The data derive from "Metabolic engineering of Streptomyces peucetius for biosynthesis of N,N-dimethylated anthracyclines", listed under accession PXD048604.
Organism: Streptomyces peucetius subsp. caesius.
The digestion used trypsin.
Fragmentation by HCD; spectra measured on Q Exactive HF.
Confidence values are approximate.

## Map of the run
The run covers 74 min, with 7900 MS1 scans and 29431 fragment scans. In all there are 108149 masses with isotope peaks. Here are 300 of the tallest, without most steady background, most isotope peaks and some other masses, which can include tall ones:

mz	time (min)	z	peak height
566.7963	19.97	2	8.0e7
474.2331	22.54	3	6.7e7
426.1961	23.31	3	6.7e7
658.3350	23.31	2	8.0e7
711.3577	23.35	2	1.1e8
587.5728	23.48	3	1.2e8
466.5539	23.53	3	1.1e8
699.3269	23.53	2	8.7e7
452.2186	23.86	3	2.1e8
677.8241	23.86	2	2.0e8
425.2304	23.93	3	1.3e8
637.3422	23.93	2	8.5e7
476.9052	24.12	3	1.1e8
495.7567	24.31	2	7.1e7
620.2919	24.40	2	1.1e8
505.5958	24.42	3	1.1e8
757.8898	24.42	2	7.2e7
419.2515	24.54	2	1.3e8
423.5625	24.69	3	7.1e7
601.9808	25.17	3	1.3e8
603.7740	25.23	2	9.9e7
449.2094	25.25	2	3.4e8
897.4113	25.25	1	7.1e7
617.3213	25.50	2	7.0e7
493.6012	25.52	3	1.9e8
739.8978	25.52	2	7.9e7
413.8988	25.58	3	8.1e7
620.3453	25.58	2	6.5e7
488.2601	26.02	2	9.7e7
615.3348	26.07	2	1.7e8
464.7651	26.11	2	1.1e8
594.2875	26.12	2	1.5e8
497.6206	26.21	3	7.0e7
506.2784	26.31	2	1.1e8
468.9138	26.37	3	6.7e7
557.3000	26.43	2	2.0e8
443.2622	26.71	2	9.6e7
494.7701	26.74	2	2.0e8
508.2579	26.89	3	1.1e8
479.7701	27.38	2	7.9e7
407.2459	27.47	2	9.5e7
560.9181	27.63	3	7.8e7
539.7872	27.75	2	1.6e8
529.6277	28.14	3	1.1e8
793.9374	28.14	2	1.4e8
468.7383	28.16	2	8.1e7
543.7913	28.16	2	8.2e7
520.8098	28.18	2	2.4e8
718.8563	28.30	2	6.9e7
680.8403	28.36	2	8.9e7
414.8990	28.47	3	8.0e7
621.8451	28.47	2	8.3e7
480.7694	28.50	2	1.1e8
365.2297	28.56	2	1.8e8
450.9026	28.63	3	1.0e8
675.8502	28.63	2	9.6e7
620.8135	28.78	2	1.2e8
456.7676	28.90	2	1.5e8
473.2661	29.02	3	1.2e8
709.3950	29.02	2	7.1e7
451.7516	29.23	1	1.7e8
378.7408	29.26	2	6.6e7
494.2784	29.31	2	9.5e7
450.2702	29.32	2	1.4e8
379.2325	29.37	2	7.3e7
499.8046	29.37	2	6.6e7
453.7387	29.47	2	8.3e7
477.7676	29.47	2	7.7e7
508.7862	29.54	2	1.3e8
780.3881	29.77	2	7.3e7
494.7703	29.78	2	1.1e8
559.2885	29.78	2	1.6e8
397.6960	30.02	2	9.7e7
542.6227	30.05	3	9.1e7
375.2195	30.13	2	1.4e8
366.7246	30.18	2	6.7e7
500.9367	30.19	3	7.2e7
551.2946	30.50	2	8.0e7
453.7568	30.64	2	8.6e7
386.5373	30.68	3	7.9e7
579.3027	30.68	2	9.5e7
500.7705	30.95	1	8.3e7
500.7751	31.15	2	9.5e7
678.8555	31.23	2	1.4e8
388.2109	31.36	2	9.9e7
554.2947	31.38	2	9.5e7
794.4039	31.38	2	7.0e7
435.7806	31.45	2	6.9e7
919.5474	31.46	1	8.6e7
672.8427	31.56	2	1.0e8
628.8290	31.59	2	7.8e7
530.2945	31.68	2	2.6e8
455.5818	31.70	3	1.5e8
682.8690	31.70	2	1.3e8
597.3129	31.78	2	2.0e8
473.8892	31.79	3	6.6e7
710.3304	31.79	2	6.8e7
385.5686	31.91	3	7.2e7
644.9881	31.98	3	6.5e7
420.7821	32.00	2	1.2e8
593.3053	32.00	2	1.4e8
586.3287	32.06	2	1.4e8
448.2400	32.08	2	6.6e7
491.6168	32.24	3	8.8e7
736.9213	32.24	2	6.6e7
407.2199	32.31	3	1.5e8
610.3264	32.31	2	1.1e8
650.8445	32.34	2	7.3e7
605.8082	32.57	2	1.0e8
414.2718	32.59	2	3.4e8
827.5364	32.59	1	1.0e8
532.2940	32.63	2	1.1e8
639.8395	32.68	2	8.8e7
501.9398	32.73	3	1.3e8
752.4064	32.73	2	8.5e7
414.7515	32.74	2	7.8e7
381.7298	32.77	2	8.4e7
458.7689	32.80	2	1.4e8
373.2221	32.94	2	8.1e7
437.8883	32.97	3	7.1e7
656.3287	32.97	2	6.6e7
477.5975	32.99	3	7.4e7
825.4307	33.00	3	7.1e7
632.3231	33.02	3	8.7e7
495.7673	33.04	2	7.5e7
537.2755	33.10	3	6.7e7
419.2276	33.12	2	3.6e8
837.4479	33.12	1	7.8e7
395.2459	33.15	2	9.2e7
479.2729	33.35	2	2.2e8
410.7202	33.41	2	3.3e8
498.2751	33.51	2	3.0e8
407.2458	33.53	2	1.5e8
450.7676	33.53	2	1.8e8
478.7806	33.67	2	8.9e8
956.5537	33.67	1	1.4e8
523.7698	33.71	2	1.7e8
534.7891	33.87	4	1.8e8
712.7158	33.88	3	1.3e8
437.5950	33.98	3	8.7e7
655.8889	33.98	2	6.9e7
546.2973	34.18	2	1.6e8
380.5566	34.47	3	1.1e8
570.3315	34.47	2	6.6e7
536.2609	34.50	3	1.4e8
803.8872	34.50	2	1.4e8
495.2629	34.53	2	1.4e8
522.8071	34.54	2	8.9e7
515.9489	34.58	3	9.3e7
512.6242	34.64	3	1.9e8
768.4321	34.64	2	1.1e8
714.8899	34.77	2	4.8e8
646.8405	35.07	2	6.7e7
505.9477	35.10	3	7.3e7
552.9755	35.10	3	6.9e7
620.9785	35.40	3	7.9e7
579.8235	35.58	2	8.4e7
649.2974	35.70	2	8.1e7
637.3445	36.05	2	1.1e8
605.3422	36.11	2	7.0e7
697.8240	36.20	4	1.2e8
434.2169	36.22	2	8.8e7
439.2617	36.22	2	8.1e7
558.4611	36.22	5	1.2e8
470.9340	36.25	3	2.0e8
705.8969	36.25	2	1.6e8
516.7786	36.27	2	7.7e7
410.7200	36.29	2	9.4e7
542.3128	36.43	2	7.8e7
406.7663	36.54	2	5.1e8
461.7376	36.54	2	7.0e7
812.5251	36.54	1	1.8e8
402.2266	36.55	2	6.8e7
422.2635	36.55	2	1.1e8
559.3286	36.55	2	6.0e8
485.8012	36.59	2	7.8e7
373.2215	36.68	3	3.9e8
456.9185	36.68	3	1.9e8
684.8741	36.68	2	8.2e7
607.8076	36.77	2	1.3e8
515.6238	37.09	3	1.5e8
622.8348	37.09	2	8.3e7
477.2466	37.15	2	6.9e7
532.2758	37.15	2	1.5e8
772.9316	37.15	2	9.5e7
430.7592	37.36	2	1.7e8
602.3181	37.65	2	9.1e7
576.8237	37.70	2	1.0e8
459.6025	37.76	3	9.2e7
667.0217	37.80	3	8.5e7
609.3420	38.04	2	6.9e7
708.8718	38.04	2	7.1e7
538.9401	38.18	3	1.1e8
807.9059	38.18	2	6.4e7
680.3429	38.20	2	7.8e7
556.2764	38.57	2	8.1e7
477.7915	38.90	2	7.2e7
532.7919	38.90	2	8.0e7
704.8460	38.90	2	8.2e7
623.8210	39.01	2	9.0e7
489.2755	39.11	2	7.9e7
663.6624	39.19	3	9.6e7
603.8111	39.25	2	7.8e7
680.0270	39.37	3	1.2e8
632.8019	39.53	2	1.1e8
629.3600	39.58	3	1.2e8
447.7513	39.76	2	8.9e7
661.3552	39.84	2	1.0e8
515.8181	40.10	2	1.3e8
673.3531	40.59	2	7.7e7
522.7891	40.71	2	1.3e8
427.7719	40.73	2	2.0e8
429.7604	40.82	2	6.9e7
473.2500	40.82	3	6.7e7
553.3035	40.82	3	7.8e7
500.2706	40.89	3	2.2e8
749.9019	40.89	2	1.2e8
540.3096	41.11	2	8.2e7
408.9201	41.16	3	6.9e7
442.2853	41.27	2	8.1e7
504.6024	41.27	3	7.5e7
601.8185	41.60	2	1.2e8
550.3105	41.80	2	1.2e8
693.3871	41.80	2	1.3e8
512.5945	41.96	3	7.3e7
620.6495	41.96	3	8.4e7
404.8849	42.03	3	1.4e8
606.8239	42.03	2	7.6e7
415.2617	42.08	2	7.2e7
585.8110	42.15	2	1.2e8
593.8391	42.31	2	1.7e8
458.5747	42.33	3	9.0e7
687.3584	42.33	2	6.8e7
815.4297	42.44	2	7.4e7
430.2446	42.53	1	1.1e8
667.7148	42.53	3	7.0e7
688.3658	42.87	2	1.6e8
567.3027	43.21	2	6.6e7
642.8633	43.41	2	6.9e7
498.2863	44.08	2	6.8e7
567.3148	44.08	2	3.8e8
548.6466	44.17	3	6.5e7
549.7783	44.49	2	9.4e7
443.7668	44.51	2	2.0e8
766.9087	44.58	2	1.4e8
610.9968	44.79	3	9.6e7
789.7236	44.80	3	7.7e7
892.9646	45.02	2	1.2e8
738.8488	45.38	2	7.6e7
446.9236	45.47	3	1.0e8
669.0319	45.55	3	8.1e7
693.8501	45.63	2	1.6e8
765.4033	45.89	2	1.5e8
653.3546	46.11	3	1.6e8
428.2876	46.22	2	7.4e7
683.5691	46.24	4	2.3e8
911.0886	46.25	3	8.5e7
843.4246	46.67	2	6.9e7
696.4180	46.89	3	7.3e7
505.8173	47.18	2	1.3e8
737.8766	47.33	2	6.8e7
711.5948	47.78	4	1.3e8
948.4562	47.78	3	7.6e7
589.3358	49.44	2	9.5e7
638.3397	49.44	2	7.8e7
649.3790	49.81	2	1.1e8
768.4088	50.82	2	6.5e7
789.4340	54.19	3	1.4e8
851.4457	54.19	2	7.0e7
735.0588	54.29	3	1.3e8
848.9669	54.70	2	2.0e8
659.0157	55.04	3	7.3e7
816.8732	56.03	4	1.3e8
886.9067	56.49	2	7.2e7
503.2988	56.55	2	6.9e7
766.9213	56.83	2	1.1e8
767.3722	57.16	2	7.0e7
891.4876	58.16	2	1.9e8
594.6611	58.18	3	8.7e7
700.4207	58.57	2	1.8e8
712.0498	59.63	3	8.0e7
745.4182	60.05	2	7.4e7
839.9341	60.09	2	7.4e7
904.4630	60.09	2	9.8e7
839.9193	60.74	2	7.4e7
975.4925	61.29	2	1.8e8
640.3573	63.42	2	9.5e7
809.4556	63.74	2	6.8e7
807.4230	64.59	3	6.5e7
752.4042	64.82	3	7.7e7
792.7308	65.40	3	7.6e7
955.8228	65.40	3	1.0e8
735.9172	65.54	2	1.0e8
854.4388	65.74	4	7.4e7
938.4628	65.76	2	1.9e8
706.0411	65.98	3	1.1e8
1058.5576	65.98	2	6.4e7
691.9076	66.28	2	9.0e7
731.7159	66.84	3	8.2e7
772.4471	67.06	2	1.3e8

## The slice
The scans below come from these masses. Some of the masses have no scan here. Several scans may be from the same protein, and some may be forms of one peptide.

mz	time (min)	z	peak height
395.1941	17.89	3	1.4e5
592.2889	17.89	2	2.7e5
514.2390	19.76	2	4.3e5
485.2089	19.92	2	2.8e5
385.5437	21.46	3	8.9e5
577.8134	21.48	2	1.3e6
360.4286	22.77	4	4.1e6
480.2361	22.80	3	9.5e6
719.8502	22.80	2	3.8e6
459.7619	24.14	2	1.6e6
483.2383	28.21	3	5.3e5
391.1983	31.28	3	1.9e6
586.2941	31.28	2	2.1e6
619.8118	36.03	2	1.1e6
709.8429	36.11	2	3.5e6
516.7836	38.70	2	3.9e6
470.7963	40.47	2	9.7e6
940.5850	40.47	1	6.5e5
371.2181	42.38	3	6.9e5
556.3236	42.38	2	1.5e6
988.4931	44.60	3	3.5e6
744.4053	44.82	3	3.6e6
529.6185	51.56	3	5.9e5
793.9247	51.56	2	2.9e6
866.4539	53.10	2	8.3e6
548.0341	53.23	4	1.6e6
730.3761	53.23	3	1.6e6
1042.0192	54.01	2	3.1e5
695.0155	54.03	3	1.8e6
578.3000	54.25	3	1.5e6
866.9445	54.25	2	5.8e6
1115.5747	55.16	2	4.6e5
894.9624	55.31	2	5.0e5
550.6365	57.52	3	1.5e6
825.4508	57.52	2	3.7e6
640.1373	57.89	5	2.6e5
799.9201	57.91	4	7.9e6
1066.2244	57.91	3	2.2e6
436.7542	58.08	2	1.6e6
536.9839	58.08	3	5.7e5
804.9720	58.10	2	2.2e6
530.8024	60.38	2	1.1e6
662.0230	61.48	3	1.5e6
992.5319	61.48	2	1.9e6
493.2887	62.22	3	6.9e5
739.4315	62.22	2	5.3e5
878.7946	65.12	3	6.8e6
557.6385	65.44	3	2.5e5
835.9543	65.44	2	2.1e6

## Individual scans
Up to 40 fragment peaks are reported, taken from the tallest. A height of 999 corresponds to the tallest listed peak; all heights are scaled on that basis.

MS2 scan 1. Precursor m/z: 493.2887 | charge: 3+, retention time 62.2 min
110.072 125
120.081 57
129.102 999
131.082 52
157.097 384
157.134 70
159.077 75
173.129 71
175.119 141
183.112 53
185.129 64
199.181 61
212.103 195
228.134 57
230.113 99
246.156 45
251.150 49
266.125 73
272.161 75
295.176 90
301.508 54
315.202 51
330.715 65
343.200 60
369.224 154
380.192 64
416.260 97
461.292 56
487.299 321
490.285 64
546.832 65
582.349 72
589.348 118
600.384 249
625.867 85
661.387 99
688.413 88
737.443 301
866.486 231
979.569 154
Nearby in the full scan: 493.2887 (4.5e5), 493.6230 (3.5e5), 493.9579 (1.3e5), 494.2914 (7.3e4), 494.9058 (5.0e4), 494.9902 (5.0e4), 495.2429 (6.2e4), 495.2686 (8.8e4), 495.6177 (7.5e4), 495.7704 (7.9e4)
Call: GVASALLEHIAAVAR
P(correct): 99%
From: GNAT family N-acetyltransferase (OGH68_27920, A0ABY6ID49)
Assignments:
immonium H: 110.072
a2: 129.102
internal AS-28: 131.082
b2: 157.097
internal AL-28: 157.134
internal AS: 159.077
y1: 175.119
internal AL: 185.129
internal ASA-18: 212.103
b3: 228.134
internal ASA: 230.113
y2: 246.156
internal HI: 251.150
internal SAL: 272.161
internal ASAL: 343.200
y7^2+: 369.224
internal LEH: 380.192
y4: 416.260
y5: 487.299
y9^2+: 490.285
y10^2+: 546.832
y11^2+: 582.349
y6: 600.384
y12^2+: 625.867
y13^2+: 661.387
y7: 737.443
y8: 866.486
y9: 979.569

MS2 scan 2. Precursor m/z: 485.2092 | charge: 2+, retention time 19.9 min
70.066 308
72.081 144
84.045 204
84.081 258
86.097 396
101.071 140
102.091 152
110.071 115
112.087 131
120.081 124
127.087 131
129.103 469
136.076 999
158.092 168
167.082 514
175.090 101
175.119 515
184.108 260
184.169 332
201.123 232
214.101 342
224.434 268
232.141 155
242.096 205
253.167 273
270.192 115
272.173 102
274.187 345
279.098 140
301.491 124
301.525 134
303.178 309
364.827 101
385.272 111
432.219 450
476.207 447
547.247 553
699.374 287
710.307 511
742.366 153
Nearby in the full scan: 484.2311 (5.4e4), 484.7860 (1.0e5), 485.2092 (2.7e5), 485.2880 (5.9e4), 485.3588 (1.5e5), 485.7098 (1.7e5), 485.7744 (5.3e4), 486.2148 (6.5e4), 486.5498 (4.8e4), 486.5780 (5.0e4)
Call: QMYDEAGR
P(correct): 99%
From: Tricorn protease homolog (OGH68_11550, A0ABY6I7V6)
Assignments:
immonium E-18: 84.045
a1: 101.071
immonium R-17: 112.087
immonium Y: 136.076
y1-17: 158.092
y1: 175.119
y2: 232.141
b2-18: 242.096
internal YD: 279.098
y3: 303.178
y4: 432.219
p-18^2+: 476.207
y5: 547.247
y6: 710.307

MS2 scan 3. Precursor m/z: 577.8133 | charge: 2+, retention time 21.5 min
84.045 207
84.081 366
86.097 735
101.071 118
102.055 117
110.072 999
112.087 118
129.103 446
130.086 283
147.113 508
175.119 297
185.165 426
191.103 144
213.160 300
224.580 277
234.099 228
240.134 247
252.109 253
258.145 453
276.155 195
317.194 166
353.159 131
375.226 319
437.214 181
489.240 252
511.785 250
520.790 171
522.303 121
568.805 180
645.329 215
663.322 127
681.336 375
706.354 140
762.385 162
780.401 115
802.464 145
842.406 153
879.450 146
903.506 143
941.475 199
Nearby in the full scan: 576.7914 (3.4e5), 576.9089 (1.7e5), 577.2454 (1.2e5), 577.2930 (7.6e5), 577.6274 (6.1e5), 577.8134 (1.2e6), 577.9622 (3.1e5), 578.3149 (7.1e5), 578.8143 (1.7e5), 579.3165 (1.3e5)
Call: GGHTSQLVVEK
P(correct): 99%
From: Tricorn protease homolog (OGH68_11550, A0ABY6I7V6)
Assignments:
immonium E-18: 84.045
immonium K-17: 84.081
immonium L/I: 86.097
immonium Q: 101.071
immonium E: 102.055
immonium H: 110.072
y1-18: 129.103
y1-17: 130.086
y1: 147.113
internal LV-28: 185.165
internal LV: 213.160
b3-18: 234.099
b3: 252.109
y2-18: 258.145
y2: 276.155
b4: 353.159
y3: 375.226
y9-18^2+: 511.785
y9^2+: 520.790
p-18^2+: 568.805
b7-18: 663.322
b7: 681.336
b8-18: 762.385
b8: 780.401
y7: 802.464
y8: 903.506

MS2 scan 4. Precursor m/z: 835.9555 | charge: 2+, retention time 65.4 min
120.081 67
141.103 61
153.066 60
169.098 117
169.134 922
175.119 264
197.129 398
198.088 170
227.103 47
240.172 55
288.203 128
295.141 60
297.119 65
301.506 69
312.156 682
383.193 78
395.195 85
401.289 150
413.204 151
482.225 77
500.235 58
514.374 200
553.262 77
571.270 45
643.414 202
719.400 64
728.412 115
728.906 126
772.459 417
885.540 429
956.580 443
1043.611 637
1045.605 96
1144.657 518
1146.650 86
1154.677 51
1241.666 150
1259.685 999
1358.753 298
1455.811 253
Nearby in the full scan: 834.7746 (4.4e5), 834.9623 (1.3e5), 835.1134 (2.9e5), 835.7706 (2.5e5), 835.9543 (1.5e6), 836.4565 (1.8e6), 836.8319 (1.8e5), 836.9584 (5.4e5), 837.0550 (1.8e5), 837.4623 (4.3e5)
Call: GSAPVDTSALEELLLR
P(correct): 99%
From: GNAT family N-acetyltransferase (OGH68_27920, A0ABY6ID49)
Assignments:
internal AP-28: 141.103
internal AP: 169.098
internal PV-28: 169.134
y1: 175.119
internal PV: 197.129
b3-18: 198.088
y2: 288.203
b4-18: 295.141
internal PVD: 312.156
internal APVD: 383.193
y3: 401.289
internal PVDT: 413.204
internal PVDTS: 500.235
y4: 514.374
internal PVDTSA: 571.270
y5: 643.414
y13-18^2+: 719.400
y13^2+: 728.412
y6: 772.459
y7: 885.540
y8: 956.580
y9: 1043.611
y10: 1144.657
y11-18: 1241.666
y11: 1259.685
y12: 1358.753
y13: 1455.811

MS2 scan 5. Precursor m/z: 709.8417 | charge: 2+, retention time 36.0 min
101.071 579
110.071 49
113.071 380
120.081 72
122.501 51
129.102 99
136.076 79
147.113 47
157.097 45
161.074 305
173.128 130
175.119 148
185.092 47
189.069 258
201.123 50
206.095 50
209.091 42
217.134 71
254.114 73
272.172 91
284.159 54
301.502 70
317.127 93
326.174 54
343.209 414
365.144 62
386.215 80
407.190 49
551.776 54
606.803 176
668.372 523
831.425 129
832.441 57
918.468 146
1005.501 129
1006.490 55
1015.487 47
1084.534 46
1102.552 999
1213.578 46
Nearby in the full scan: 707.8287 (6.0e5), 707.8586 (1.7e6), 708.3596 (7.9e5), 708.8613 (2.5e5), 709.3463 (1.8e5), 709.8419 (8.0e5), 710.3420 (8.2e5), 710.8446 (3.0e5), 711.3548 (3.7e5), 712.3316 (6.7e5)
Call: GMQPSSYPLDAPR
P(correct): 99%
From: Tricorn protease homolog (OGH68_11550, A0ABY6I7V6)
Assignments:
immonium Q: 101.071
immonium Y: 136.076
internal PS-28: 157.097
a2: 161.074
y1: 175.119
internal PS: 185.092
b2: 189.069
y2: 272.172
b3: 317.127
y6-17^2+: 326.174
y3: 343.209
y10^2+: 551.776
y11-18^2+: 606.803
y6: 668.372
y8: 918.468
y9: 1005.501
y10-18: 1084.534
y10: 1102.552
y11-17: 1213.578

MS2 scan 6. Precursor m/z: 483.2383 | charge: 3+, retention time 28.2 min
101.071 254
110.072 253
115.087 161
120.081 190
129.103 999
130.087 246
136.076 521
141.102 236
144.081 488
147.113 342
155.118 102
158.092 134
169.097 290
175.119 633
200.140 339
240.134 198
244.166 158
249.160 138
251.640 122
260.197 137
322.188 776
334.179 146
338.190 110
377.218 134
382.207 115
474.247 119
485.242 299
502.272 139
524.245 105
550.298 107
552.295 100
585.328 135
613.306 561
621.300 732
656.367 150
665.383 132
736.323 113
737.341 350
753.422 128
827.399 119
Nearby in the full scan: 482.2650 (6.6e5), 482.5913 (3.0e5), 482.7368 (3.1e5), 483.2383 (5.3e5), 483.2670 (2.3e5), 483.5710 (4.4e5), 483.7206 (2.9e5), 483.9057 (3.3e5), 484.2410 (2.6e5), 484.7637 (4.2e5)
Call: VRNDQVDPSDFR
P(correct): 99%
Assignments:
immonium Q: 101.071
b2-17^2+: 120.081
y1-17: 158.092
y1: 175.119
y2: 322.188
b4: 485.242
y4: 524.245
b5: 613.306
y5: 621.300
y6: 736.323
b7: 827.399

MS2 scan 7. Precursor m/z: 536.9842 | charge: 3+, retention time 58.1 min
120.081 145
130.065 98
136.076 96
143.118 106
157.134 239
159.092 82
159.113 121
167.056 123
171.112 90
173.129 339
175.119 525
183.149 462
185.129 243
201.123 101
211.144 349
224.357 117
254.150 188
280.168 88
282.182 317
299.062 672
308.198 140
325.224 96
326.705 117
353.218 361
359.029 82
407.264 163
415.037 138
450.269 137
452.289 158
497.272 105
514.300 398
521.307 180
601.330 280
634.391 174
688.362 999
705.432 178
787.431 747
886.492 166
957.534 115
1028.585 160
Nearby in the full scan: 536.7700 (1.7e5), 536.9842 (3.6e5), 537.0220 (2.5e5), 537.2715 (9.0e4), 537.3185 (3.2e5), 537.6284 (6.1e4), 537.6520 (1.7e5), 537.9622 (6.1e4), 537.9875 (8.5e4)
Call: LASVPIAAVVSSPLER
P(correct): 99%
Assignments:
internal AV-28: 143.118
a2: 157.134
internal AV: 171.112
y1: 175.119
internal PI-28: 183.149
b2: 185.129
internal PI: 211.144
b3-18: 254.150
internal PIA: 282.182
b4-18: 353.218
b5-18: 450.269
internal PIAAV: 452.289
y4-17: 497.272
y4: 514.300
y5: 601.330
b7-18: 634.391
y6: 688.362
b8-18: 705.432
y7: 787.431
y8: 886.492
y9: 957.534
y10: 1028.585

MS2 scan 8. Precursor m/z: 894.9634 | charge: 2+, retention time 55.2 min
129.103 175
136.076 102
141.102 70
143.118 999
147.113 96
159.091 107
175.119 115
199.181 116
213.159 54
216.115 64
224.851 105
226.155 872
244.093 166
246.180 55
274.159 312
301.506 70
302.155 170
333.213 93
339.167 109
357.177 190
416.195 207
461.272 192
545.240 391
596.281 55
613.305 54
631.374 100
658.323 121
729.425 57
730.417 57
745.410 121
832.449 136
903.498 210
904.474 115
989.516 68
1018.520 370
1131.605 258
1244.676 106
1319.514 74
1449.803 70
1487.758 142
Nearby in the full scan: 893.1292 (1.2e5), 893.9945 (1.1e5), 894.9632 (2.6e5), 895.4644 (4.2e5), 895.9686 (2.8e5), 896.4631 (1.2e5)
Call: [Carbamidomethyl]-LMNELLDASNGLGASVK
P(correct): 65%
Next best: LM[Carbamidomethyl]NELLDASNGLGASVK - 5%; another sequence or form - 30%
From: Small ribosomal subunit protein uS7 (rpsG, A0ABY6I9Y8), if the peptide is right
Assignments, assuming the first:
y1-18: 129.103
a1: 143.118
y1: 147.113
internal NE: 244.093
y2: 246.180
a2: 274.159
b2: 302.155
y3: 333.213
internal NEL-18: 339.167
internal NEL: 357.177
b3: 416.195
y5: 461.272
b4: 545.240
y7: 631.374
b5: 658.323
y8: 745.410
y9: 832.449
y10: 903.498
y11: 1018.520
y12: 1131.605
y13: 1244.676
y15: 1487.758

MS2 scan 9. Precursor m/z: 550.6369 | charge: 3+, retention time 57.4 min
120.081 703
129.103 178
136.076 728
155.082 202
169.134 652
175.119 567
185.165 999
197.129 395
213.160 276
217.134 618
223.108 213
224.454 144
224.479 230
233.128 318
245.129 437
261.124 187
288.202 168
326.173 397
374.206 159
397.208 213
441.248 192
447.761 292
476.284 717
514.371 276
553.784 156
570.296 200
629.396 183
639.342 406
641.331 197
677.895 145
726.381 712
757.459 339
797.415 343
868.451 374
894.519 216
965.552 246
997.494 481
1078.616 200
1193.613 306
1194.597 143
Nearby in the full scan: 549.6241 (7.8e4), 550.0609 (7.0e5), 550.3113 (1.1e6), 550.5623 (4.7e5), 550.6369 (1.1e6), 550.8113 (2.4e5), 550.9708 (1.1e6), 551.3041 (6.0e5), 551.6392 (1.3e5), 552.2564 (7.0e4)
Call: IVPFPVEAASYSTLR
P(correct): 99%
From: Tricorn protease homolog (OGH68_11550, A0ABY6I7V6)
Assignments:
immonium F: 120.081
immonium Y: 136.076
internal VP-28: 169.134
y1: 175.119
a2: 185.165
internal VP: 197.129
b2: 213.160
internal PF-28: 217.134
internal PF: 245.129
y2: 288.202
internal PVE: 326.173
internal PVEA: 397.208
internal VPFP: 441.248
y4: 476.284
internal PFPVE: 570.296
y5: 639.342
internal PFPVEA: 641.331
y6: 726.381
y7: 797.415
y8: 868.451
y9: 997.494
y11: 1193.613
Probably co-isolated: QKVDFAGPYLLAHQDLLIR, charge 4, m/z 550.06; its peaks: y4 514.371, y5 629.396, y6 757.459, y7 894.519, y8 965.552

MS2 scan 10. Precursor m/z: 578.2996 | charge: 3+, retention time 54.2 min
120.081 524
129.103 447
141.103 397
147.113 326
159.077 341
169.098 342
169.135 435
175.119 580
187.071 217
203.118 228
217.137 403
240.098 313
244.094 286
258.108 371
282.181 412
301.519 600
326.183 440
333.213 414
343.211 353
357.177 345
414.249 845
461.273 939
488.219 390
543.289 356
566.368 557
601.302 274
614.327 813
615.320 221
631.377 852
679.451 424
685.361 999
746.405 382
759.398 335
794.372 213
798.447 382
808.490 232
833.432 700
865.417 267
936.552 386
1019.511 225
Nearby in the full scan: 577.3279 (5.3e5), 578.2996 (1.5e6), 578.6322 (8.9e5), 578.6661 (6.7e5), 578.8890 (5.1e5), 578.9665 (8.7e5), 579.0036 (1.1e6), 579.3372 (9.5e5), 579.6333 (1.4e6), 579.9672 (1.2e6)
Call: LMNELLDASN[Deamidated]GLGASVK
P(correct): 99%
From: Small ribosomal subunit protein uS7 (rpsG, A0ABY6I9Y8)
Assignments:
y1-18: 129.103
y1: 147.113
a2: 217.137
y3: 333.213
internal NEL: 357.177
y5: 461.273
b4: 488.219
b5: 601.302
y13-18^2+: 614.327
y7: 631.377
y8: 746.405
y9: 833.432
y11: 1019.511

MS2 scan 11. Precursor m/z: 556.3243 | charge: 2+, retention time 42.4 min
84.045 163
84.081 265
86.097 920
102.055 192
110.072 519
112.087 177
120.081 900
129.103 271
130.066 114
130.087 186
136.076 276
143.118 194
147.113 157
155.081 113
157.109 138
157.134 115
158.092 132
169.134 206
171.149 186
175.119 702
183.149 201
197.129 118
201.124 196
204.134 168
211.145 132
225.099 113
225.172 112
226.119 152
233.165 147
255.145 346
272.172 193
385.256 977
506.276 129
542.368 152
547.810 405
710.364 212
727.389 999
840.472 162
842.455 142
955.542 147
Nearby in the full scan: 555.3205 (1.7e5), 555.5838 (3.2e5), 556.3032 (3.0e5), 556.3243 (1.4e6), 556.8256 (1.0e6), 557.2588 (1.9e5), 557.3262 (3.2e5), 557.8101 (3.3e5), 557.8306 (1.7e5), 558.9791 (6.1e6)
Call: RIVGWDLPR
P(correct): 99%
From: Tricorn protease homolog (OGH68_11550, A0ABY6I7V6)
Assignments:
immonium L/I: 86.097
immonium R-17: 112.087
y1-18: 157.109
y1-17: 158.092
y1: 175.119
internal LP-28: 183.149
internal LP: 211.145
y2-17: 255.145
y2: 272.172
y3: 385.256
p-17^2+: 547.810
b6-17: 710.364
b6: 727.389
b7: 840.472
y7: 842.455
y8: 955.542

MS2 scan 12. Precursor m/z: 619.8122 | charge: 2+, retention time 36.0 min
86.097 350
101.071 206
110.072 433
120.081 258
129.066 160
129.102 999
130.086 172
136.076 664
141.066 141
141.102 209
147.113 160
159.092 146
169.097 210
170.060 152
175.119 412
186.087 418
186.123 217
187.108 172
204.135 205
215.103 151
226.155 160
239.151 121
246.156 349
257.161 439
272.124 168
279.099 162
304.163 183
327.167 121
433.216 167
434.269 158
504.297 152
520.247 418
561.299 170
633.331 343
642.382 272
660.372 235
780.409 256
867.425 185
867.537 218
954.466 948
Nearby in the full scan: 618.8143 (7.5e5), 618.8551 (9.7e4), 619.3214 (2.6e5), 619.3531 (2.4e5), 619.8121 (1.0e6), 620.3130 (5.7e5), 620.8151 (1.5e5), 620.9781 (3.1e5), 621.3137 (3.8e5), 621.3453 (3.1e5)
Call: GAGVSSFISSGNR
P(correct): 99%
From: GNAT family N-acetyltransferase (OGH68_27920, A0ABY6ID49)
Assignments:
immonium L/I: 86.097
a2: 101.071
immonium F: 120.081
b2: 129.066
y1: 175.119
b3: 186.087
y4: 433.216
y5: 520.247
y6: 633.331
y7: 780.409
y8: 867.425
y9: 954.466

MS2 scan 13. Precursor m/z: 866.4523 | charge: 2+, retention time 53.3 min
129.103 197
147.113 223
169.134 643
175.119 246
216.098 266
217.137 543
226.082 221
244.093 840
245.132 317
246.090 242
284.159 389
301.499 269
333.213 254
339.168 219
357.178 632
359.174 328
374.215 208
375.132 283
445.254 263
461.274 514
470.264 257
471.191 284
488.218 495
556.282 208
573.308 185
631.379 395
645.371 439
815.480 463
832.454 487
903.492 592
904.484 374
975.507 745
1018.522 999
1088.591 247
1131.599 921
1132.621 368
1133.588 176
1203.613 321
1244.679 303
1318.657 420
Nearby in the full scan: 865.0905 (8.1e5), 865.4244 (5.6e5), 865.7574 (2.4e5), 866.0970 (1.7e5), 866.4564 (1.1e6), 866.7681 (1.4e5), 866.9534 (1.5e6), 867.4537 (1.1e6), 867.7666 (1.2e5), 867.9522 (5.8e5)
Against scan 10, the neutral mass is about 0.99 Da lighter. The peaks in common include scan 10's b4, y1, y3, y5 and y7. Shifted by that mass: scan 10's y9 to 832.454, y11 to 1018.522.
Call: LMNELLDASNGLGASVK
P(correct): 99%
From: Small ribosomal subunit protein uS7 (rpsG, A0ABY6I9Y8)
Assignments:
y1-18: 129.103
y1: 147.113
internal GAS: 216.098
a2: 217.137
internal NE-18: 226.082
internal NE: 244.093
b2: 245.132
internal MN: 246.090
y3: 333.213
internal NEL-18: 339.168
internal NEL: 357.178
b3: 359.174
internal MNE: 375.132
y5: 461.274
internal NELL: 470.264
b4-17: 471.191
b4: 488.218
y7: 631.379
y9: 832.454
y10: 903.492
y11: 1018.522
y12: 1131.599
y13: 1244.679

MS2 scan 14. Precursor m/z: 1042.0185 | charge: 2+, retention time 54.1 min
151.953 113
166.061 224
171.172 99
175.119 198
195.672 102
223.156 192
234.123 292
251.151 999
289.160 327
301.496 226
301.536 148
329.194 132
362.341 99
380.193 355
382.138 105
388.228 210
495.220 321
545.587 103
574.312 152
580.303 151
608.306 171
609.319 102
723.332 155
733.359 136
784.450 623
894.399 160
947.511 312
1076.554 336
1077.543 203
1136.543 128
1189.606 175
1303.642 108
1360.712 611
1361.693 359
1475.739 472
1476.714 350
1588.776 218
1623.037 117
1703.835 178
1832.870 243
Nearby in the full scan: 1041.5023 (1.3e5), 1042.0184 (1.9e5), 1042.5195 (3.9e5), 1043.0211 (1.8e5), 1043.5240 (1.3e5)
Call: LHEDIDGNIEYPLWVGGR
P(correct): 99%
From: Tricorn protease homolog (OGH68_11550, A0ABY6I7V6)
Assignments:
y1: 175.119
a2: 223.156
b2: 251.151
y3: 289.160
b3: 380.193
internal HED: 382.138
y4: 388.228
b4: 495.220
y5: 574.312
b5: 608.306
b6: 723.332
y7: 784.450
b8: 894.399
y8: 947.511
y9: 1076.554
y12: 1360.712
y13: 1475.739
y15: 1703.835
y16: 1832.870

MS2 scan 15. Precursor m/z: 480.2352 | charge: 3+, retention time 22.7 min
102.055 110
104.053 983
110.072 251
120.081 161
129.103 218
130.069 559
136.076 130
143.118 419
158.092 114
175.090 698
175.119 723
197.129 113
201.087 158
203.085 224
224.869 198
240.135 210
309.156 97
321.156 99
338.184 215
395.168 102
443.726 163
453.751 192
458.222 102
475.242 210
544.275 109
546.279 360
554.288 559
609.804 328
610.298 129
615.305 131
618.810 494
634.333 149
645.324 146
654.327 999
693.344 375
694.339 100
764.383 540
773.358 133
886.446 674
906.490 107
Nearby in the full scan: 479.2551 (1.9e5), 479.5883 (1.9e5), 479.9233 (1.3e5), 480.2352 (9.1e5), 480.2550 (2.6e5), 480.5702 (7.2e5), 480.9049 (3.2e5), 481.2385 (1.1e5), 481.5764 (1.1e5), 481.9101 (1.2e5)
Call: MAESNK[Methyl]AFAHYR
P(correct): 90%
From: Small ribosomal subunit protein uS7 (rpsG, A0ABY6I9Y8)
Assignments:
immonium E: 102.055
immonium M: 104.053
immonium H: 110.072
immonium F: 120.081
immonium Y: 136.076
y1-17: 158.092
a2: 175.090
y1: 175.119
internal AE: 201.087
b2: 203.085
y2-17: 321.156
y2: 338.184
y7^2+: 453.751
y3: 475.242
y4: 546.279
y9^2+: 554.288
y10-18^2+: 609.804
y10-17^2+: 610.298
y10^2+: 618.810
y11-18^2+: 645.324
y11^2+: 654.327
y5: 693.344
y6: 764.383
y7: 906.490

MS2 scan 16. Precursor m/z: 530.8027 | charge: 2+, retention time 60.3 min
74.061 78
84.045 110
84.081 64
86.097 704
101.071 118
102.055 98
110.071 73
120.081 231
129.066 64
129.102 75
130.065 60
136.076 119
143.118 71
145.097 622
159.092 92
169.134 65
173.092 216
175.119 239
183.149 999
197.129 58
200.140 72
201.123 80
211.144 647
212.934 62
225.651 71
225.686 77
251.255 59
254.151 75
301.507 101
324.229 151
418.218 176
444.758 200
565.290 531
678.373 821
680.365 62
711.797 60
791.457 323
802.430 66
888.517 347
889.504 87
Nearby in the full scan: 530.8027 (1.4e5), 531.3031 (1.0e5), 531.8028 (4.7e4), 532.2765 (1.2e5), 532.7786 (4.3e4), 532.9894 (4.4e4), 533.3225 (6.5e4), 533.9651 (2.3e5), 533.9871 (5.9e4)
Call: TAPLLFGWR
P(correct): 99%
From: GNAT family N-acetyltransferase (OGH68_27920, A0ABY6ID49)
Assignments:
a1: 74.061
immonium L/I: 86.097
immonium F: 120.081
a2: 145.097
immonium W: 159.092
b2: 173.092
y1: 175.119
internal PL-28: 183.149
internal PL: 211.144
internal PLL: 324.229
y3: 418.218
y7^2+: 444.758
y4: 565.290
y5: 678.373
y6: 791.457
y7: 888.517

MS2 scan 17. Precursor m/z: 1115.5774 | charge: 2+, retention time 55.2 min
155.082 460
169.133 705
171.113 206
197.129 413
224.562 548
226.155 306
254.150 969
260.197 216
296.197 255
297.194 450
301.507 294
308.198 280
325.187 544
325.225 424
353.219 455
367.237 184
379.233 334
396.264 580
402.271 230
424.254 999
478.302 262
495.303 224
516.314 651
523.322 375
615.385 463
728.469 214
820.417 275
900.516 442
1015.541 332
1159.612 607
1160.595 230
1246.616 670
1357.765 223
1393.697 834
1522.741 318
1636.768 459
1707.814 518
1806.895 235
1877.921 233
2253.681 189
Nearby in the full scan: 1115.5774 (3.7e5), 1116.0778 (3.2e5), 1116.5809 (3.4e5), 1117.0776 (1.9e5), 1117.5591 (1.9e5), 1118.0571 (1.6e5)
Call: GPVVAVANEFSGSDGDIVNAAIK
P(correct): 99%
From: Tricorn protease homolog (OGH68_11550, A0ABY6I7V6)
Assignments:
b2: 155.082
internal PV-28: 169.133
internal VA: 171.113
internal PV: 197.129
a3: 226.155
b3: 254.150
y2: 260.197
internal PVV: 296.197
a4: 325.225
b4: 353.219
internal PVVA: 367.237
y4: 402.271
b5: 424.254
y5: 516.314
b6: 523.322
y6: 615.385
y7: 728.469
b9-17: 820.417
y9: 900.516
y10: 1015.541
y13: 1246.616
y14: 1393.697
y15: 1522.741
y16: 1636.768
y17: 1707.814
y18: 1806.895
y19: 1877.921

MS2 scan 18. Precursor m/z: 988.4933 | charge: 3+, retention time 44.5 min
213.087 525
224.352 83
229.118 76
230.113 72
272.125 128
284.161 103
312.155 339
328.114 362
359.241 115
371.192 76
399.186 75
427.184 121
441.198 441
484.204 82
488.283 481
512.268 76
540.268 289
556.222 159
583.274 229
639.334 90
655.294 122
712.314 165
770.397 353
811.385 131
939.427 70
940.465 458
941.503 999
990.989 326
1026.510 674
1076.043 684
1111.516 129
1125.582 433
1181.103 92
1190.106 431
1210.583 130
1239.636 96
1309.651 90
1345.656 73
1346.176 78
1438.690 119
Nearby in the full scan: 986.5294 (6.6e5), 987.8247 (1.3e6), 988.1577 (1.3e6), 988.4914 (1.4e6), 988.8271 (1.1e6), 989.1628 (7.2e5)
Call: GVDPDVEVVATPQDQAAGRDPQLDEAIR isolated at M+2
P(correct): 90%
From: Tricorn protease homolog (OGH68_11550, A0ABY6I7V6)
Assignments:
internal DP: 213.087
internal VE: 229.118
b3: 272.125
internal VDP: 312.155
internal DPD: 328.114
y3: 359.241
internal VDPD: 427.184
internal PDVE: 441.198
b5: 484.204
y4: 488.283
internal PDVEV: 540.268
b6: 583.274
internal PDVEVV: 639.334
b7: 712.314
y14^2+: 770.397
b8: 811.385
y17^2+: 940.465
y8: 941.503
y18^2+: 990.989
y19^2+: 1026.510
y20^2+: 1076.043
y21^2+: 1125.582
y22-18^2+: 1181.103
y22^2+: 1190.106
y23^2+: 1239.636
y25^2+: 1345.656

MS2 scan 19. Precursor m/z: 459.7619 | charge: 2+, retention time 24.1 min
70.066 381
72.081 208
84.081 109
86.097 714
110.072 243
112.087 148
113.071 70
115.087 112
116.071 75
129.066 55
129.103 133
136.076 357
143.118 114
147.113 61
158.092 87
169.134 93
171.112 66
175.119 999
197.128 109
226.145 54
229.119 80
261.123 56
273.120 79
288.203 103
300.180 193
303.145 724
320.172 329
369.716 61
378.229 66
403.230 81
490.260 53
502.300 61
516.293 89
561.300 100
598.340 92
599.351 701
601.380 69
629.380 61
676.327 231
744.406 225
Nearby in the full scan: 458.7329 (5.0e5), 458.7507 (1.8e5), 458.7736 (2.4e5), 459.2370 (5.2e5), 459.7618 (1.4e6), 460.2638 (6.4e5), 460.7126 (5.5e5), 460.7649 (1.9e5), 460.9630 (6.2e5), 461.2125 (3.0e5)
Call: YRPVLDR
P(correct): 99%
From: Tricorn protease homolog (OGH68_11550, A0ABY6I7V6)
Assignments:
immonium P: 70.066
immonium V: 72.081
immonium L/I: 86.097
immonium R-17: 112.087
immonium Y: 136.076
y1-17: 158.092
internal PV-28: 169.134
y1: 175.119
internal PV: 197.128
internal LD: 229.119
y2-17: 273.120
y5^2+: 300.180
b2-17: 303.145
b2: 320.172
y6-17^2+: 369.716
y6^2+: 378.229
y3: 403.230
y4: 502.300
b4: 516.293
y5: 599.351
a5: 601.380
b5: 629.380
b6: 744.406

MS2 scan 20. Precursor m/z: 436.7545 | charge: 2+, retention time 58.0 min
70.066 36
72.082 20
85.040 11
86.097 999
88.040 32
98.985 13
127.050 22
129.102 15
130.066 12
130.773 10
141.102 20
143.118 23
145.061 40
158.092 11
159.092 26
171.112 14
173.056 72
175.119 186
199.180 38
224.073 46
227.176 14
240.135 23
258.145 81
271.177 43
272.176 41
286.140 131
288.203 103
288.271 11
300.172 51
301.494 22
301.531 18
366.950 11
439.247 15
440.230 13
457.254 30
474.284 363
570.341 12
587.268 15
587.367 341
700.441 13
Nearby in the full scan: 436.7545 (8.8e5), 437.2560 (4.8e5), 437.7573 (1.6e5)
Call: DGLLWLR
P(correct): 99%
From: Tricorn protease homolog (OGH68_11550, A0ABY6I7V6)
Assignments:
immonium L/I: 86.097
a1: 88.040
internal GL-28: 143.118
a2: 145.061
y1-17: 158.092
immonium W: 159.092
internal GL: 171.112
b2: 173.056
y1: 175.119
internal LL-28: 199.180
internal LL: 227.176
a3: 258.145
y2-17: 271.177
internal LW-28: 272.176
b3: 286.140
y2: 288.203
internal LW: 300.172
y3-17: 457.254
y3: 474.284
y4-17: 570.341
y4: 587.367

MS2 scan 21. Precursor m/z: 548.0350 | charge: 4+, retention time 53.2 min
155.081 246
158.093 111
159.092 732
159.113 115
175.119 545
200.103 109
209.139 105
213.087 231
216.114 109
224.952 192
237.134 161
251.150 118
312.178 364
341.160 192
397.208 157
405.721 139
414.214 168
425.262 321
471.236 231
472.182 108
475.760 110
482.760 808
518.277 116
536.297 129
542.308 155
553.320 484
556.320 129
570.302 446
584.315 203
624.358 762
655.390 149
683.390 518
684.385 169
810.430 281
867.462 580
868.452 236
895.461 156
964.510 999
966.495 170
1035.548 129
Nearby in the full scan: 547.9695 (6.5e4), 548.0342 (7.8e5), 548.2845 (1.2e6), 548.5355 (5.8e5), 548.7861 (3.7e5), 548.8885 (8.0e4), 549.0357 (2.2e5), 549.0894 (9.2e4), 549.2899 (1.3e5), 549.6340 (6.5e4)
Call: LGYLHVPDMQAPGWAQIHR
P(correct): 99%
From: Tricorn protease homolog (OGH68_11550, A0ABY6I7V6)
Assignments:
internal PG: 155.081
y1-17: 158.093
immonium W: 159.092
y1: 175.119
internal QA: 200.103
internal HV-28: 209.139
internal PD: 213.087
internal HV: 237.134
internal LH: 251.150
y2: 312.178
internal PGW: 341.160
y6-17^2+: 397.208
y6^2+: 405.721
internal YLH: 414.214
y3: 425.262
internal GYLH: 471.236
y8^2+: 482.760
y9^2+: 518.277
y4-17: 536.297
y4: 553.320
a5: 556.320
b5: 584.315
y5: 624.358
a6: 655.390
b6: 683.390
y6: 810.430
y7: 867.462
b8: 895.461
y8: 964.510
y9: 1035.548

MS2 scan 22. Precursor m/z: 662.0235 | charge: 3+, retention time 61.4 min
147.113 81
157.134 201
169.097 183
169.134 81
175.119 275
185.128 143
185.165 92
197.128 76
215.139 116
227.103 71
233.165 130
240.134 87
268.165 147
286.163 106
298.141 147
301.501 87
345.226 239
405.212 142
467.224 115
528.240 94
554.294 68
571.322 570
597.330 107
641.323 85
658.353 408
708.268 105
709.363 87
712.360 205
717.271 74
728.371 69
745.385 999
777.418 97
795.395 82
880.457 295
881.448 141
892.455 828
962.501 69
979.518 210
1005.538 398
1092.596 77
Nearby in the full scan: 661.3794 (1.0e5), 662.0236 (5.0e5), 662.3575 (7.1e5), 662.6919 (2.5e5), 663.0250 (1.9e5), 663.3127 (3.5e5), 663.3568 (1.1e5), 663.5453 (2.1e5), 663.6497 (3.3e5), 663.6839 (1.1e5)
Call: ALQGNLDPAVLFSSPEAVR
P(correct): 99%
Assignments:
a2: 157.134
internal PA: 169.097
y1: 175.119
b2: 185.128
internal PE: 227.103
internal PAV: 268.165
y5^2+: 286.163
internal PEA: 298.141
y3: 345.226
b5-17: 467.224
y5-17: 554.294
y5: 571.322
b6: 597.330
y6-17: 641.323
y6: 658.353
b7: 712.360
y7-17: 728.371
y7: 745.385
b9: 880.457
y8: 892.455
b10-17: 962.501
b10: 979.518
y9: 1005.538
b11: 1092.596

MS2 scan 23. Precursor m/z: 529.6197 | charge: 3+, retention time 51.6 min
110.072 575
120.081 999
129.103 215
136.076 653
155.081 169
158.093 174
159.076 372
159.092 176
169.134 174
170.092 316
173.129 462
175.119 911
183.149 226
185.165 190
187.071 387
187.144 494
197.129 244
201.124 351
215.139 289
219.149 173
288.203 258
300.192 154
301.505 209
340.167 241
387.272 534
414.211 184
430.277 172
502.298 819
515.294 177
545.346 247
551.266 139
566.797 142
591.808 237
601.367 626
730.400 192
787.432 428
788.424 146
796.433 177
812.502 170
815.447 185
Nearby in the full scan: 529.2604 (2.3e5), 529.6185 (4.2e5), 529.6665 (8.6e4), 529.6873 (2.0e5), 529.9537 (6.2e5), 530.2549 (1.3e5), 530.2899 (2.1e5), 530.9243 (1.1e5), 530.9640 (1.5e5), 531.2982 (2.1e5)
Call: TLQSLADAGEVDVLR
P(correct): 99%
From: Transcriptional repressor (OGH68_11380, A0ABY6I4X4)
Assignments:
y1-17: 158.093
y1: 175.119
a2: 187.144
b2-18: 197.129
b2: 215.139
y2: 288.203
y3: 387.272
y4: 502.298
y5: 601.367
y7: 787.432

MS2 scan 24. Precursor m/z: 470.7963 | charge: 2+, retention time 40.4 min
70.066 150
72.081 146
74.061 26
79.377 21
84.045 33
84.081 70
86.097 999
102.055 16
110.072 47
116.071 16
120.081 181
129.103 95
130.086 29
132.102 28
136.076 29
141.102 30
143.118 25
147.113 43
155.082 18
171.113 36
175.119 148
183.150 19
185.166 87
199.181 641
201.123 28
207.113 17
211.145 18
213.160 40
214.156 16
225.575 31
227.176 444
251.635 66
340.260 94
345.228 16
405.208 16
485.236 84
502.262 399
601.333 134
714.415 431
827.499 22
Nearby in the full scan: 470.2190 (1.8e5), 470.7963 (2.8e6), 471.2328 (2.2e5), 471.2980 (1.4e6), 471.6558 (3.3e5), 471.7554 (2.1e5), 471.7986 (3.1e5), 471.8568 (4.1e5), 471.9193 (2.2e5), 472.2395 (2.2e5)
Call: IILVPTER
P(correct): 99%
Assignments:
immonium P: 70.066
immonium V: 72.081
immonium T: 74.061
immonium E-18: 84.045
immonium L/I: 86.097
immonium E: 102.055
y1: 175.119
internal LV-28: 185.166
a2: 199.181
internal LV: 213.160
b2: 227.176
y4^2+: 251.635
b3: 340.260
y3: 405.208
y4-17: 485.236
y4: 502.262
y5: 601.333
y6: 714.415
y7: 827.499

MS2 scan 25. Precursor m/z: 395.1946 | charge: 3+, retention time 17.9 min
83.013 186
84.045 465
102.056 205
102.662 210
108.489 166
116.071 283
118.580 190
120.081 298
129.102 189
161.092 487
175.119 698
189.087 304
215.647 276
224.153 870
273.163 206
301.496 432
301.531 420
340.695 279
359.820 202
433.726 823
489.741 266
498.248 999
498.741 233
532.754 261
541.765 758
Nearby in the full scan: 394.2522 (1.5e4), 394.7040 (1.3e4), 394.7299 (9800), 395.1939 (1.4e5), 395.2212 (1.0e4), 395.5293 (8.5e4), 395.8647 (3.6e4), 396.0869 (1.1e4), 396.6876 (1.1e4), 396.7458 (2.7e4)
Call: TSEGESVYRR
P(correct): 99%
From: Transcriptional repressor (OGH68_11380, A0ABY6I4X4)
Assignments:
immonium E-18: 84.045
immonium E: 102.056
a2: 161.092
y1: 175.119
b2: 189.087
y5^2+: 340.695
y7^2+: 433.726
y8^2+: 498.248
y9-18^2+: 532.754
y9^2+: 541.765

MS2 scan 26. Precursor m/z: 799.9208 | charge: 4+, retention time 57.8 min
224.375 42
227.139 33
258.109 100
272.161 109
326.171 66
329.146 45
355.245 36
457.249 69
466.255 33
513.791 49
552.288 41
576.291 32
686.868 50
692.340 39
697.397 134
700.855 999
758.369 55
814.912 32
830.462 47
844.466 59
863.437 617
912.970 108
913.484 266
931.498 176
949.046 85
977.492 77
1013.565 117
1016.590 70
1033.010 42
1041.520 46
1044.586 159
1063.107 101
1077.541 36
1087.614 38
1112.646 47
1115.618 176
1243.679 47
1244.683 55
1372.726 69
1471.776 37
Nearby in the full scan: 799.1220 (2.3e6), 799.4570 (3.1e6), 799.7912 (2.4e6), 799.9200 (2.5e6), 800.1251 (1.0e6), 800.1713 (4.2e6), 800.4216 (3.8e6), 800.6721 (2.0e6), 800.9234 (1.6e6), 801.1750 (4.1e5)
Call: RVVLNDFSLAQEVPLDPAEAQAGFNPSRR
P(correct): 90%
Assignments:
internal QE: 258.109
internal SLA: 272.161
internal EVP: 326.171
internal AQE: 329.146
b3: 355.245
b8-18^2+: 457.249
b8^2+: 466.255
b9-18^2+: 513.791
y10^2+: 552.288
b12^2+: 686.868
y13-17^2+: 692.340
b6: 697.397
y13^2+: 700.855
y14^2+: 758.369
y15^2+: 814.912
b7: 844.466
y16^2+: 863.437
y17^2+: 912.970
b8-18: 913.484
b8: 931.498
y18^2+: 977.492
a9: 1016.590
y19-17^2+: 1033.010
y19^2+: 1041.520
b9: 1044.586
b10: 1115.618
b11: 1243.679
b11 iso1: 1244.683
b12: 1372.726
b13: 1471.776

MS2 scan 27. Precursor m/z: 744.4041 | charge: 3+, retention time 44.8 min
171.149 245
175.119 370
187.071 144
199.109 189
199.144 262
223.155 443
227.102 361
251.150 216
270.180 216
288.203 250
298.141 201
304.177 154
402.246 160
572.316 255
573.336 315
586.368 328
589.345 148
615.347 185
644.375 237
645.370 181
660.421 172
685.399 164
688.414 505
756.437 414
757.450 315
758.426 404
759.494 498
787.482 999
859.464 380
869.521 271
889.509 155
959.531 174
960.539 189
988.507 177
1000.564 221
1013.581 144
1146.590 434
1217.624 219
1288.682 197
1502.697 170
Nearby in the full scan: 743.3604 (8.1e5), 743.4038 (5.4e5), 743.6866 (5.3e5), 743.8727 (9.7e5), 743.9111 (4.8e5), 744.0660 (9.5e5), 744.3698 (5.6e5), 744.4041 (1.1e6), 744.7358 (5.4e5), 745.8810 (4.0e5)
Call: RLVGYVVPEAGTETGDALVQR isolated at M+1
P(correct): 99%
Assignments:
internal VV-28: 171.149
y1: 175.119
internal DA: 187.071
internal PE-28: 199.109
internal VV: 199.144
internal PE: 227.102
internal LVG: 270.180
internal PEA: 298.141
y3: 402.246
b5-17: 572.316
y5: 586.368
b5: 589.345
a6: 660.421
b6: 688.414
a7: 759.494
b7: 787.482
y8: 859.464
y9: 988.507
b9: 1013.581
y12: 1217.624

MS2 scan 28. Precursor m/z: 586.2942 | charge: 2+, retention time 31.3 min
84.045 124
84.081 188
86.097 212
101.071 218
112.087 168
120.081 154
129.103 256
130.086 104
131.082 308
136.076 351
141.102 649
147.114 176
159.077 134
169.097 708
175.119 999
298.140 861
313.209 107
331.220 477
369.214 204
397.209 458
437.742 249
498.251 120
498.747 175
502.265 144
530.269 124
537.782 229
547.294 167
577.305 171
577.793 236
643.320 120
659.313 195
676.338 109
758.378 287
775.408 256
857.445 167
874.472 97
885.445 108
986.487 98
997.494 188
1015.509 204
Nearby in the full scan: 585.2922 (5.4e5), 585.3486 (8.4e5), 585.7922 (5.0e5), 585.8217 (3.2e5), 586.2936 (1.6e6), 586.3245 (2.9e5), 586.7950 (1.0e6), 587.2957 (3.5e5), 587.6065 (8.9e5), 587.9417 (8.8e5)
Call: SAQELHDMLK
P(correct): 90%
From: Transcriptional repressor (OGH68_11380, A0ABY6I4X4)
Assignments:
immonium E-18: 84.045
immonium K-17: 84.081
immonium L/I: 86.097
immonium Q: 101.071
y1-18: 129.103
y1-17: 130.086
a2: 131.082
y1: 147.114
b2: 159.077
y8-18^2+: 498.251
y8-17^2+: 498.747
y5: 643.320
y7: 885.445

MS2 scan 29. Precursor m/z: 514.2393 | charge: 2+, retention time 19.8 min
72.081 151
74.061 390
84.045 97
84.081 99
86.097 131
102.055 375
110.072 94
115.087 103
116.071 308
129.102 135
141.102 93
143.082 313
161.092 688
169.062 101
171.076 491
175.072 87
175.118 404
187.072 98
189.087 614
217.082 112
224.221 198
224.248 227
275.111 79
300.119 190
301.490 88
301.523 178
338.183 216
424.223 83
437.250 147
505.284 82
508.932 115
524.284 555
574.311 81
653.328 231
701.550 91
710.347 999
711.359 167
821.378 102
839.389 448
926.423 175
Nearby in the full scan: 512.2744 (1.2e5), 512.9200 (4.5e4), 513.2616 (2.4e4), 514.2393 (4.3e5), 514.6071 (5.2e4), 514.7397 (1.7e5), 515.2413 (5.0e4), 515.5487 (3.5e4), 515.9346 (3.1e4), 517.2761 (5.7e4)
Call: TSEGESVYR
P(correct): 99%
From: Transcriptional repressor (OGH68_11380, A0ABY6I4X4)
Assignments:
immonium V: 72.081
a1: 74.061
immonium E-18: 84.045
immonium E: 102.055
a2: 161.092
internal EG-18: 169.062
b2-18: 171.076
y1: 175.118
internal EG: 187.072
b2: 189.087
internal SE: 217.082
b3-18: 300.119
y2: 338.183
y3: 437.250
y4: 524.284
y5: 653.328
y6: 710.347
y7-18: 821.378
y7: 839.389
y8: 926.423

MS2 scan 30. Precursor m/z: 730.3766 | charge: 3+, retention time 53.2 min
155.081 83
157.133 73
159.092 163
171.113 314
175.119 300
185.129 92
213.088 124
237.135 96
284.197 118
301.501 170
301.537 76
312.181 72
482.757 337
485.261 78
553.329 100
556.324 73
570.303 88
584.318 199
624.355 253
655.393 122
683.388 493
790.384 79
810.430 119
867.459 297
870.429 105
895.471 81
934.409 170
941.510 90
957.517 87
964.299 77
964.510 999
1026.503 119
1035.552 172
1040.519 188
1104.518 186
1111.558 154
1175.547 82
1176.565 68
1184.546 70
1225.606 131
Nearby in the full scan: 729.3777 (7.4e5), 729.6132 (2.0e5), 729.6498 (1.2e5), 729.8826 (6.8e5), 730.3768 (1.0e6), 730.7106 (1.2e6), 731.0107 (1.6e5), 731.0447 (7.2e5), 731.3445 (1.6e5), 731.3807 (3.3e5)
The same neutral mass as scan 21, in a different charge state and at about the same time. The peaks in common include that scan's y2, y4, y5, y6, y7, y8, y8^2+ and y9.
Call: LGYLHVPDMQAPGWAQIHR
P(correct): 99%
From: Tricorn protease homolog (OGH68_11550, A0ABY6I7V6)
Assignments:
internal PG: 155.081
immonium W: 159.092
b2: 171.113
y1: 175.119
internal PD: 213.088
internal HV: 237.135
y2: 312.181
y8^2+: 482.757
y4: 553.329
a5: 556.324
b5: 584.318
y5: 624.355
a6: 655.393
b6: 683.388
y6: 810.430
y7: 867.459
b8: 895.471
y8: 964.510
b9: 1026.503
y9: 1035.552
b11: 1225.606

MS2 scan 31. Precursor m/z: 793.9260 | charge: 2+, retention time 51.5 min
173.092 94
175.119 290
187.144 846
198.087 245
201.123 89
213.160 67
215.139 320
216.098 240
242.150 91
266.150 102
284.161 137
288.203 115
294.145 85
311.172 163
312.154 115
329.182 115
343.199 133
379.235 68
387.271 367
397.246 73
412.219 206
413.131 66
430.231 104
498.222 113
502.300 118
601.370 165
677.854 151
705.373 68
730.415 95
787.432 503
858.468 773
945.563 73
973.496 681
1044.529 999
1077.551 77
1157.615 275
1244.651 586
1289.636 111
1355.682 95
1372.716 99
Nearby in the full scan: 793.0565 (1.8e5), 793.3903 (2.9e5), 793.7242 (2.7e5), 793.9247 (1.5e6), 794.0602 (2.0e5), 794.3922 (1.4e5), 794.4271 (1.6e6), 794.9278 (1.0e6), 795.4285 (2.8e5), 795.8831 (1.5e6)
The same neutral mass as scan 23, in a different charge state and at about the same time. The peaks in common include scan 23's b2, y1, y2, y3, y4, y5 and y7.
Call: TLQSLADAGEVDVLR
P(correct): 99%
From: Transcriptional repressor (OGH68_11380, A0ABY6I4X4)
Assignments:
y1: 175.119
a2: 187.144
internal QS-18: 198.087
internal SL: 201.123
internal VL: 213.160
b2: 215.139
internal QS: 216.098
internal LQ: 242.150
y2: 288.203
internal LQS-18: 311.172
internal LQS: 329.182
b3: 343.199
y3: 387.271
b4-18: 412.219
b4: 430.231
y4: 502.300
y5: 601.370
y13-18^2+: 677.854
y6: 730.415
y7: 787.432
y8: 858.468
y9: 973.496
y10: 1044.529
y11: 1157.615
y12: 1244.651
y13-17: 1355.682
y13: 1372.716

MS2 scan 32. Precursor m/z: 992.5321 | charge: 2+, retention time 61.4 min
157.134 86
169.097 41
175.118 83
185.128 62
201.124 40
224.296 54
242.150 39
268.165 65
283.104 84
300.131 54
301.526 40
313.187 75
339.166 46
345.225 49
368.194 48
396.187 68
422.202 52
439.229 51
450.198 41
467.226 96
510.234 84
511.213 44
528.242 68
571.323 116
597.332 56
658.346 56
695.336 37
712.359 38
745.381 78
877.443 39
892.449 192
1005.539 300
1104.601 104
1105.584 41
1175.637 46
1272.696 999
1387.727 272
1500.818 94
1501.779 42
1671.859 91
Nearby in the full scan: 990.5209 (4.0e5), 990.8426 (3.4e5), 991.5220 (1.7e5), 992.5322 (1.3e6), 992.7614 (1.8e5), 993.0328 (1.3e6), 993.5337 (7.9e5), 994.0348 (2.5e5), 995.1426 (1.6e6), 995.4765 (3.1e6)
Same neutral mass as scan 22, in a different charge state and at about the same time. The peaks in common include scan 22's b7, y1, y3, y5, y6, y7, y8 and y9.
Call: ALQGNLDPAVLFSSPEAVR
P(correct): 99%
Assignments:
a2: 157.134
internal PA: 169.097
y1: 175.118
b2: 185.128
internal LQ: 242.150
internal PAV: 268.165
internal QGN: 300.131
b3: 313.187
y3: 345.225
b5-17: 467.226
y5: 571.323
b6: 597.332
y6: 658.346
b7-17: 695.336
b7: 712.359
y7: 745.381
y8: 892.449
y9: 1005.539
y10: 1104.601
y11: 1175.637
y12: 1272.696
y13: 1387.727
y14: 1500.818
y16: 1671.859

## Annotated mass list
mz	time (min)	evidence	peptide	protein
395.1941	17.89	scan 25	TSEGESVYRR	Transcriptional repressor (A0ABY6I4X4)
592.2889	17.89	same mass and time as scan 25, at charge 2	TSEGESVYRR	Transcriptional repressor (A0ABY6I4X4)
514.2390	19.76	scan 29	TSEGESVYR	Transcriptional repressor (A0ABY6I4X4)
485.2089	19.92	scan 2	QMYDEAGR	Tricorn protease homolog (A0ABY6I7V6)
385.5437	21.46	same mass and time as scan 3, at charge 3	GGHTSQLVVEK	Tricorn protease homolog (A0ABY6I7V6)
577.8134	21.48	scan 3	GGHTSQLVVEK	Tricorn protease homolog (A0ABY6I7V6)
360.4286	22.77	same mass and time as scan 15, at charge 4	MAESNK[Methyl]AFAHYR	rpsG
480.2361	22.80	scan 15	MAESNK[Methyl]AFAHYR	rpsG
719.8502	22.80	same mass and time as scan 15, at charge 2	MAESNK[Methyl]AFAHYR	rpsG
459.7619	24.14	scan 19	YRPVLDR	Tricorn protease homolog (A0ABY6I7V6)
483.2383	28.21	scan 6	VRNDQVDPSDFR	-
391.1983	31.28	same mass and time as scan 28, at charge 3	SAQELHDMLK	Transcriptional repressor (A0ABY6I4X4)
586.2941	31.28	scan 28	SAQELHDMLK	Transcriptional repressor (A0ABY6I4X4)
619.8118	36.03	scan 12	GAGVSSFISSGNR	GNAT family N-acetyltransferase (A0ABY6ID49)
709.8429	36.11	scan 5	GMQPSSYPLDAPR	Tricorn protease homolog (A0ABY6I7V6)
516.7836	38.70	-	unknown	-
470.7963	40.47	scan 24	IILVPTER	-
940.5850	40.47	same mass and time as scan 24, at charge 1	IILVPTER	-
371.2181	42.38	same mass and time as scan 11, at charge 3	RIVGWDLPR	Tricorn protease homolog (A0ABY6I7V6)
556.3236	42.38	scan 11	RIVGWDLPR	Tricorn protease homolog (A0ABY6I7V6)
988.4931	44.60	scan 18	GVDPDVEVVATPQDQAAGRDPQLDEAIR isolated at M+2	Tricorn protease homolog (A0ABY6I7V6)
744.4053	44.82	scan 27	RLVGYVVPEAGTETGDALVQR isolated at M+1	-
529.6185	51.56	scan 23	TLQSLADAGEVDVLR	Transcriptional repressor (A0ABY6I4X4)
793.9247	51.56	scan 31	TLQSLADAGEVDVLR	Transcriptional repressor (A0ABY6I4X4)
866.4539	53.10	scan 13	LMNELLDASNGLGASVK	rpsG
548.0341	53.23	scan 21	LGYLHVPDMQAPGWAQIHR	Tricorn protease homolog (A0ABY6I7V6)
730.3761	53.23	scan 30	LGYLHVPDMQAPGWAQIHR	Tricorn protease homolog (A0ABY6I7V6)
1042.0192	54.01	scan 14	LHEDIDGNIEYPLWVGGR	Tricorn protease homolog (A0ABY6I7V6)
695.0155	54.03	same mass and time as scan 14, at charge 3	LHEDIDGNIEYPLWVGGR	Tricorn protease homolog (A0ABY6I7V6)
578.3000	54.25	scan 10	LMNELLDASN[Deamidated]GLGASVK	rpsG
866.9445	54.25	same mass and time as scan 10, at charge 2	LMNELLDASN[Deamidated]GLGASVK	rpsG
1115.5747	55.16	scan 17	GPVVAVANEFSGSDGDIVNAAIK	Tricorn protease homolog (A0ABY6I7V6)
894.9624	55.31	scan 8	[Carbamidomethyl]-LMNELLDASNGLGASVK (uncertain)	rpsG, if the peptide is right
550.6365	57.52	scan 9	IVPFPVEAASYSTLR	Tricorn protease homolog (A0ABY6I7V6)
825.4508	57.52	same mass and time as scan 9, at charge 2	IVPFPVEAASYSTLR	Tricorn protease homolog (A0ABY6I7V6)
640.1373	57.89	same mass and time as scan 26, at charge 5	RVVLNDFSLAQEVPLDPAEAQAGFNPSRR	-
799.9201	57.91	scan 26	RVVLNDFSLAQEVPLDPAEAQAGFNPSRR	-
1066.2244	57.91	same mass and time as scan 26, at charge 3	RVVLNDFSLAQEVPLDPAEAQAGFNPSRR	-
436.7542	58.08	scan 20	DGLLWLR	Tricorn protease homolog (A0ABY6I7V6)
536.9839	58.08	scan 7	LASVPIAAVVSSPLER	-
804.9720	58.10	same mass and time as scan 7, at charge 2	LASVPIAAVVSSPLER	-
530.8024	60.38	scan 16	TAPLLFGWR	GNAT family N-acetyltransferase (A0ABY6ID49)
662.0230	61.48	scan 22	ALQGNLDPAVLFSSPEAVR	-
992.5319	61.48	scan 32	ALQGNLDPAVLFSSPEAVR	-
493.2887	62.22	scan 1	GVASALLEHIAAVAR	GNAT family N-acetyltransferase (A0ABY6ID49)
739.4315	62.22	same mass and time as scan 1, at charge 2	GVASALLEHIAAVAR	GNAT family N-acetyltransferase (A0ABY6ID49)
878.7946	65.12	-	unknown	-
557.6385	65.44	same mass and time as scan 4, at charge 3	GSAPVDTSALEELLLR	GNAT family N-acetyltransferase (A0ABY6ID49)
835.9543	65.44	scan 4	GSAPVDTSALEELLLR	GNAT family N-acetyltransferase (A0ABY6ID49)

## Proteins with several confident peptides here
- Scans 1, 4, 12 and 16: 4 peptides of GNAT family N-acetyltransferase (OGH68_27920, A0ABY6ID49). These scans cover residues 125-139, 384-396 and 911-935 of its 987 residues.
- Scans 2, 3, 5, 9, 11, 14, 17, 18, 19, 20, 21 and 30: 11 peptides of Tricorn protease homolog (OGH68_11550, A0ABY6I7V6). These scans cover residues 182-199, 556-570, 574-580, 681-688, 711-717, 875-893, 913-923, 927-971 and 1022-1049 of its 1067 residues.
- Scans 10, 13 and 15: 2 peptides of Small ribosomal subunit protein uS7 (rpsG, A0ABY6I9Y8). These scans cover residues 120-136 and 144-155 of its 156 residues. Scan 8 may belong here too.
- Scans 23, 25, 28, 29 and 31: 4 peptides of Transcriptional repressor (OGH68_11380, A0ABY6I4X4). These scans cover residues 36-45 and 59-83 of its 143 residues.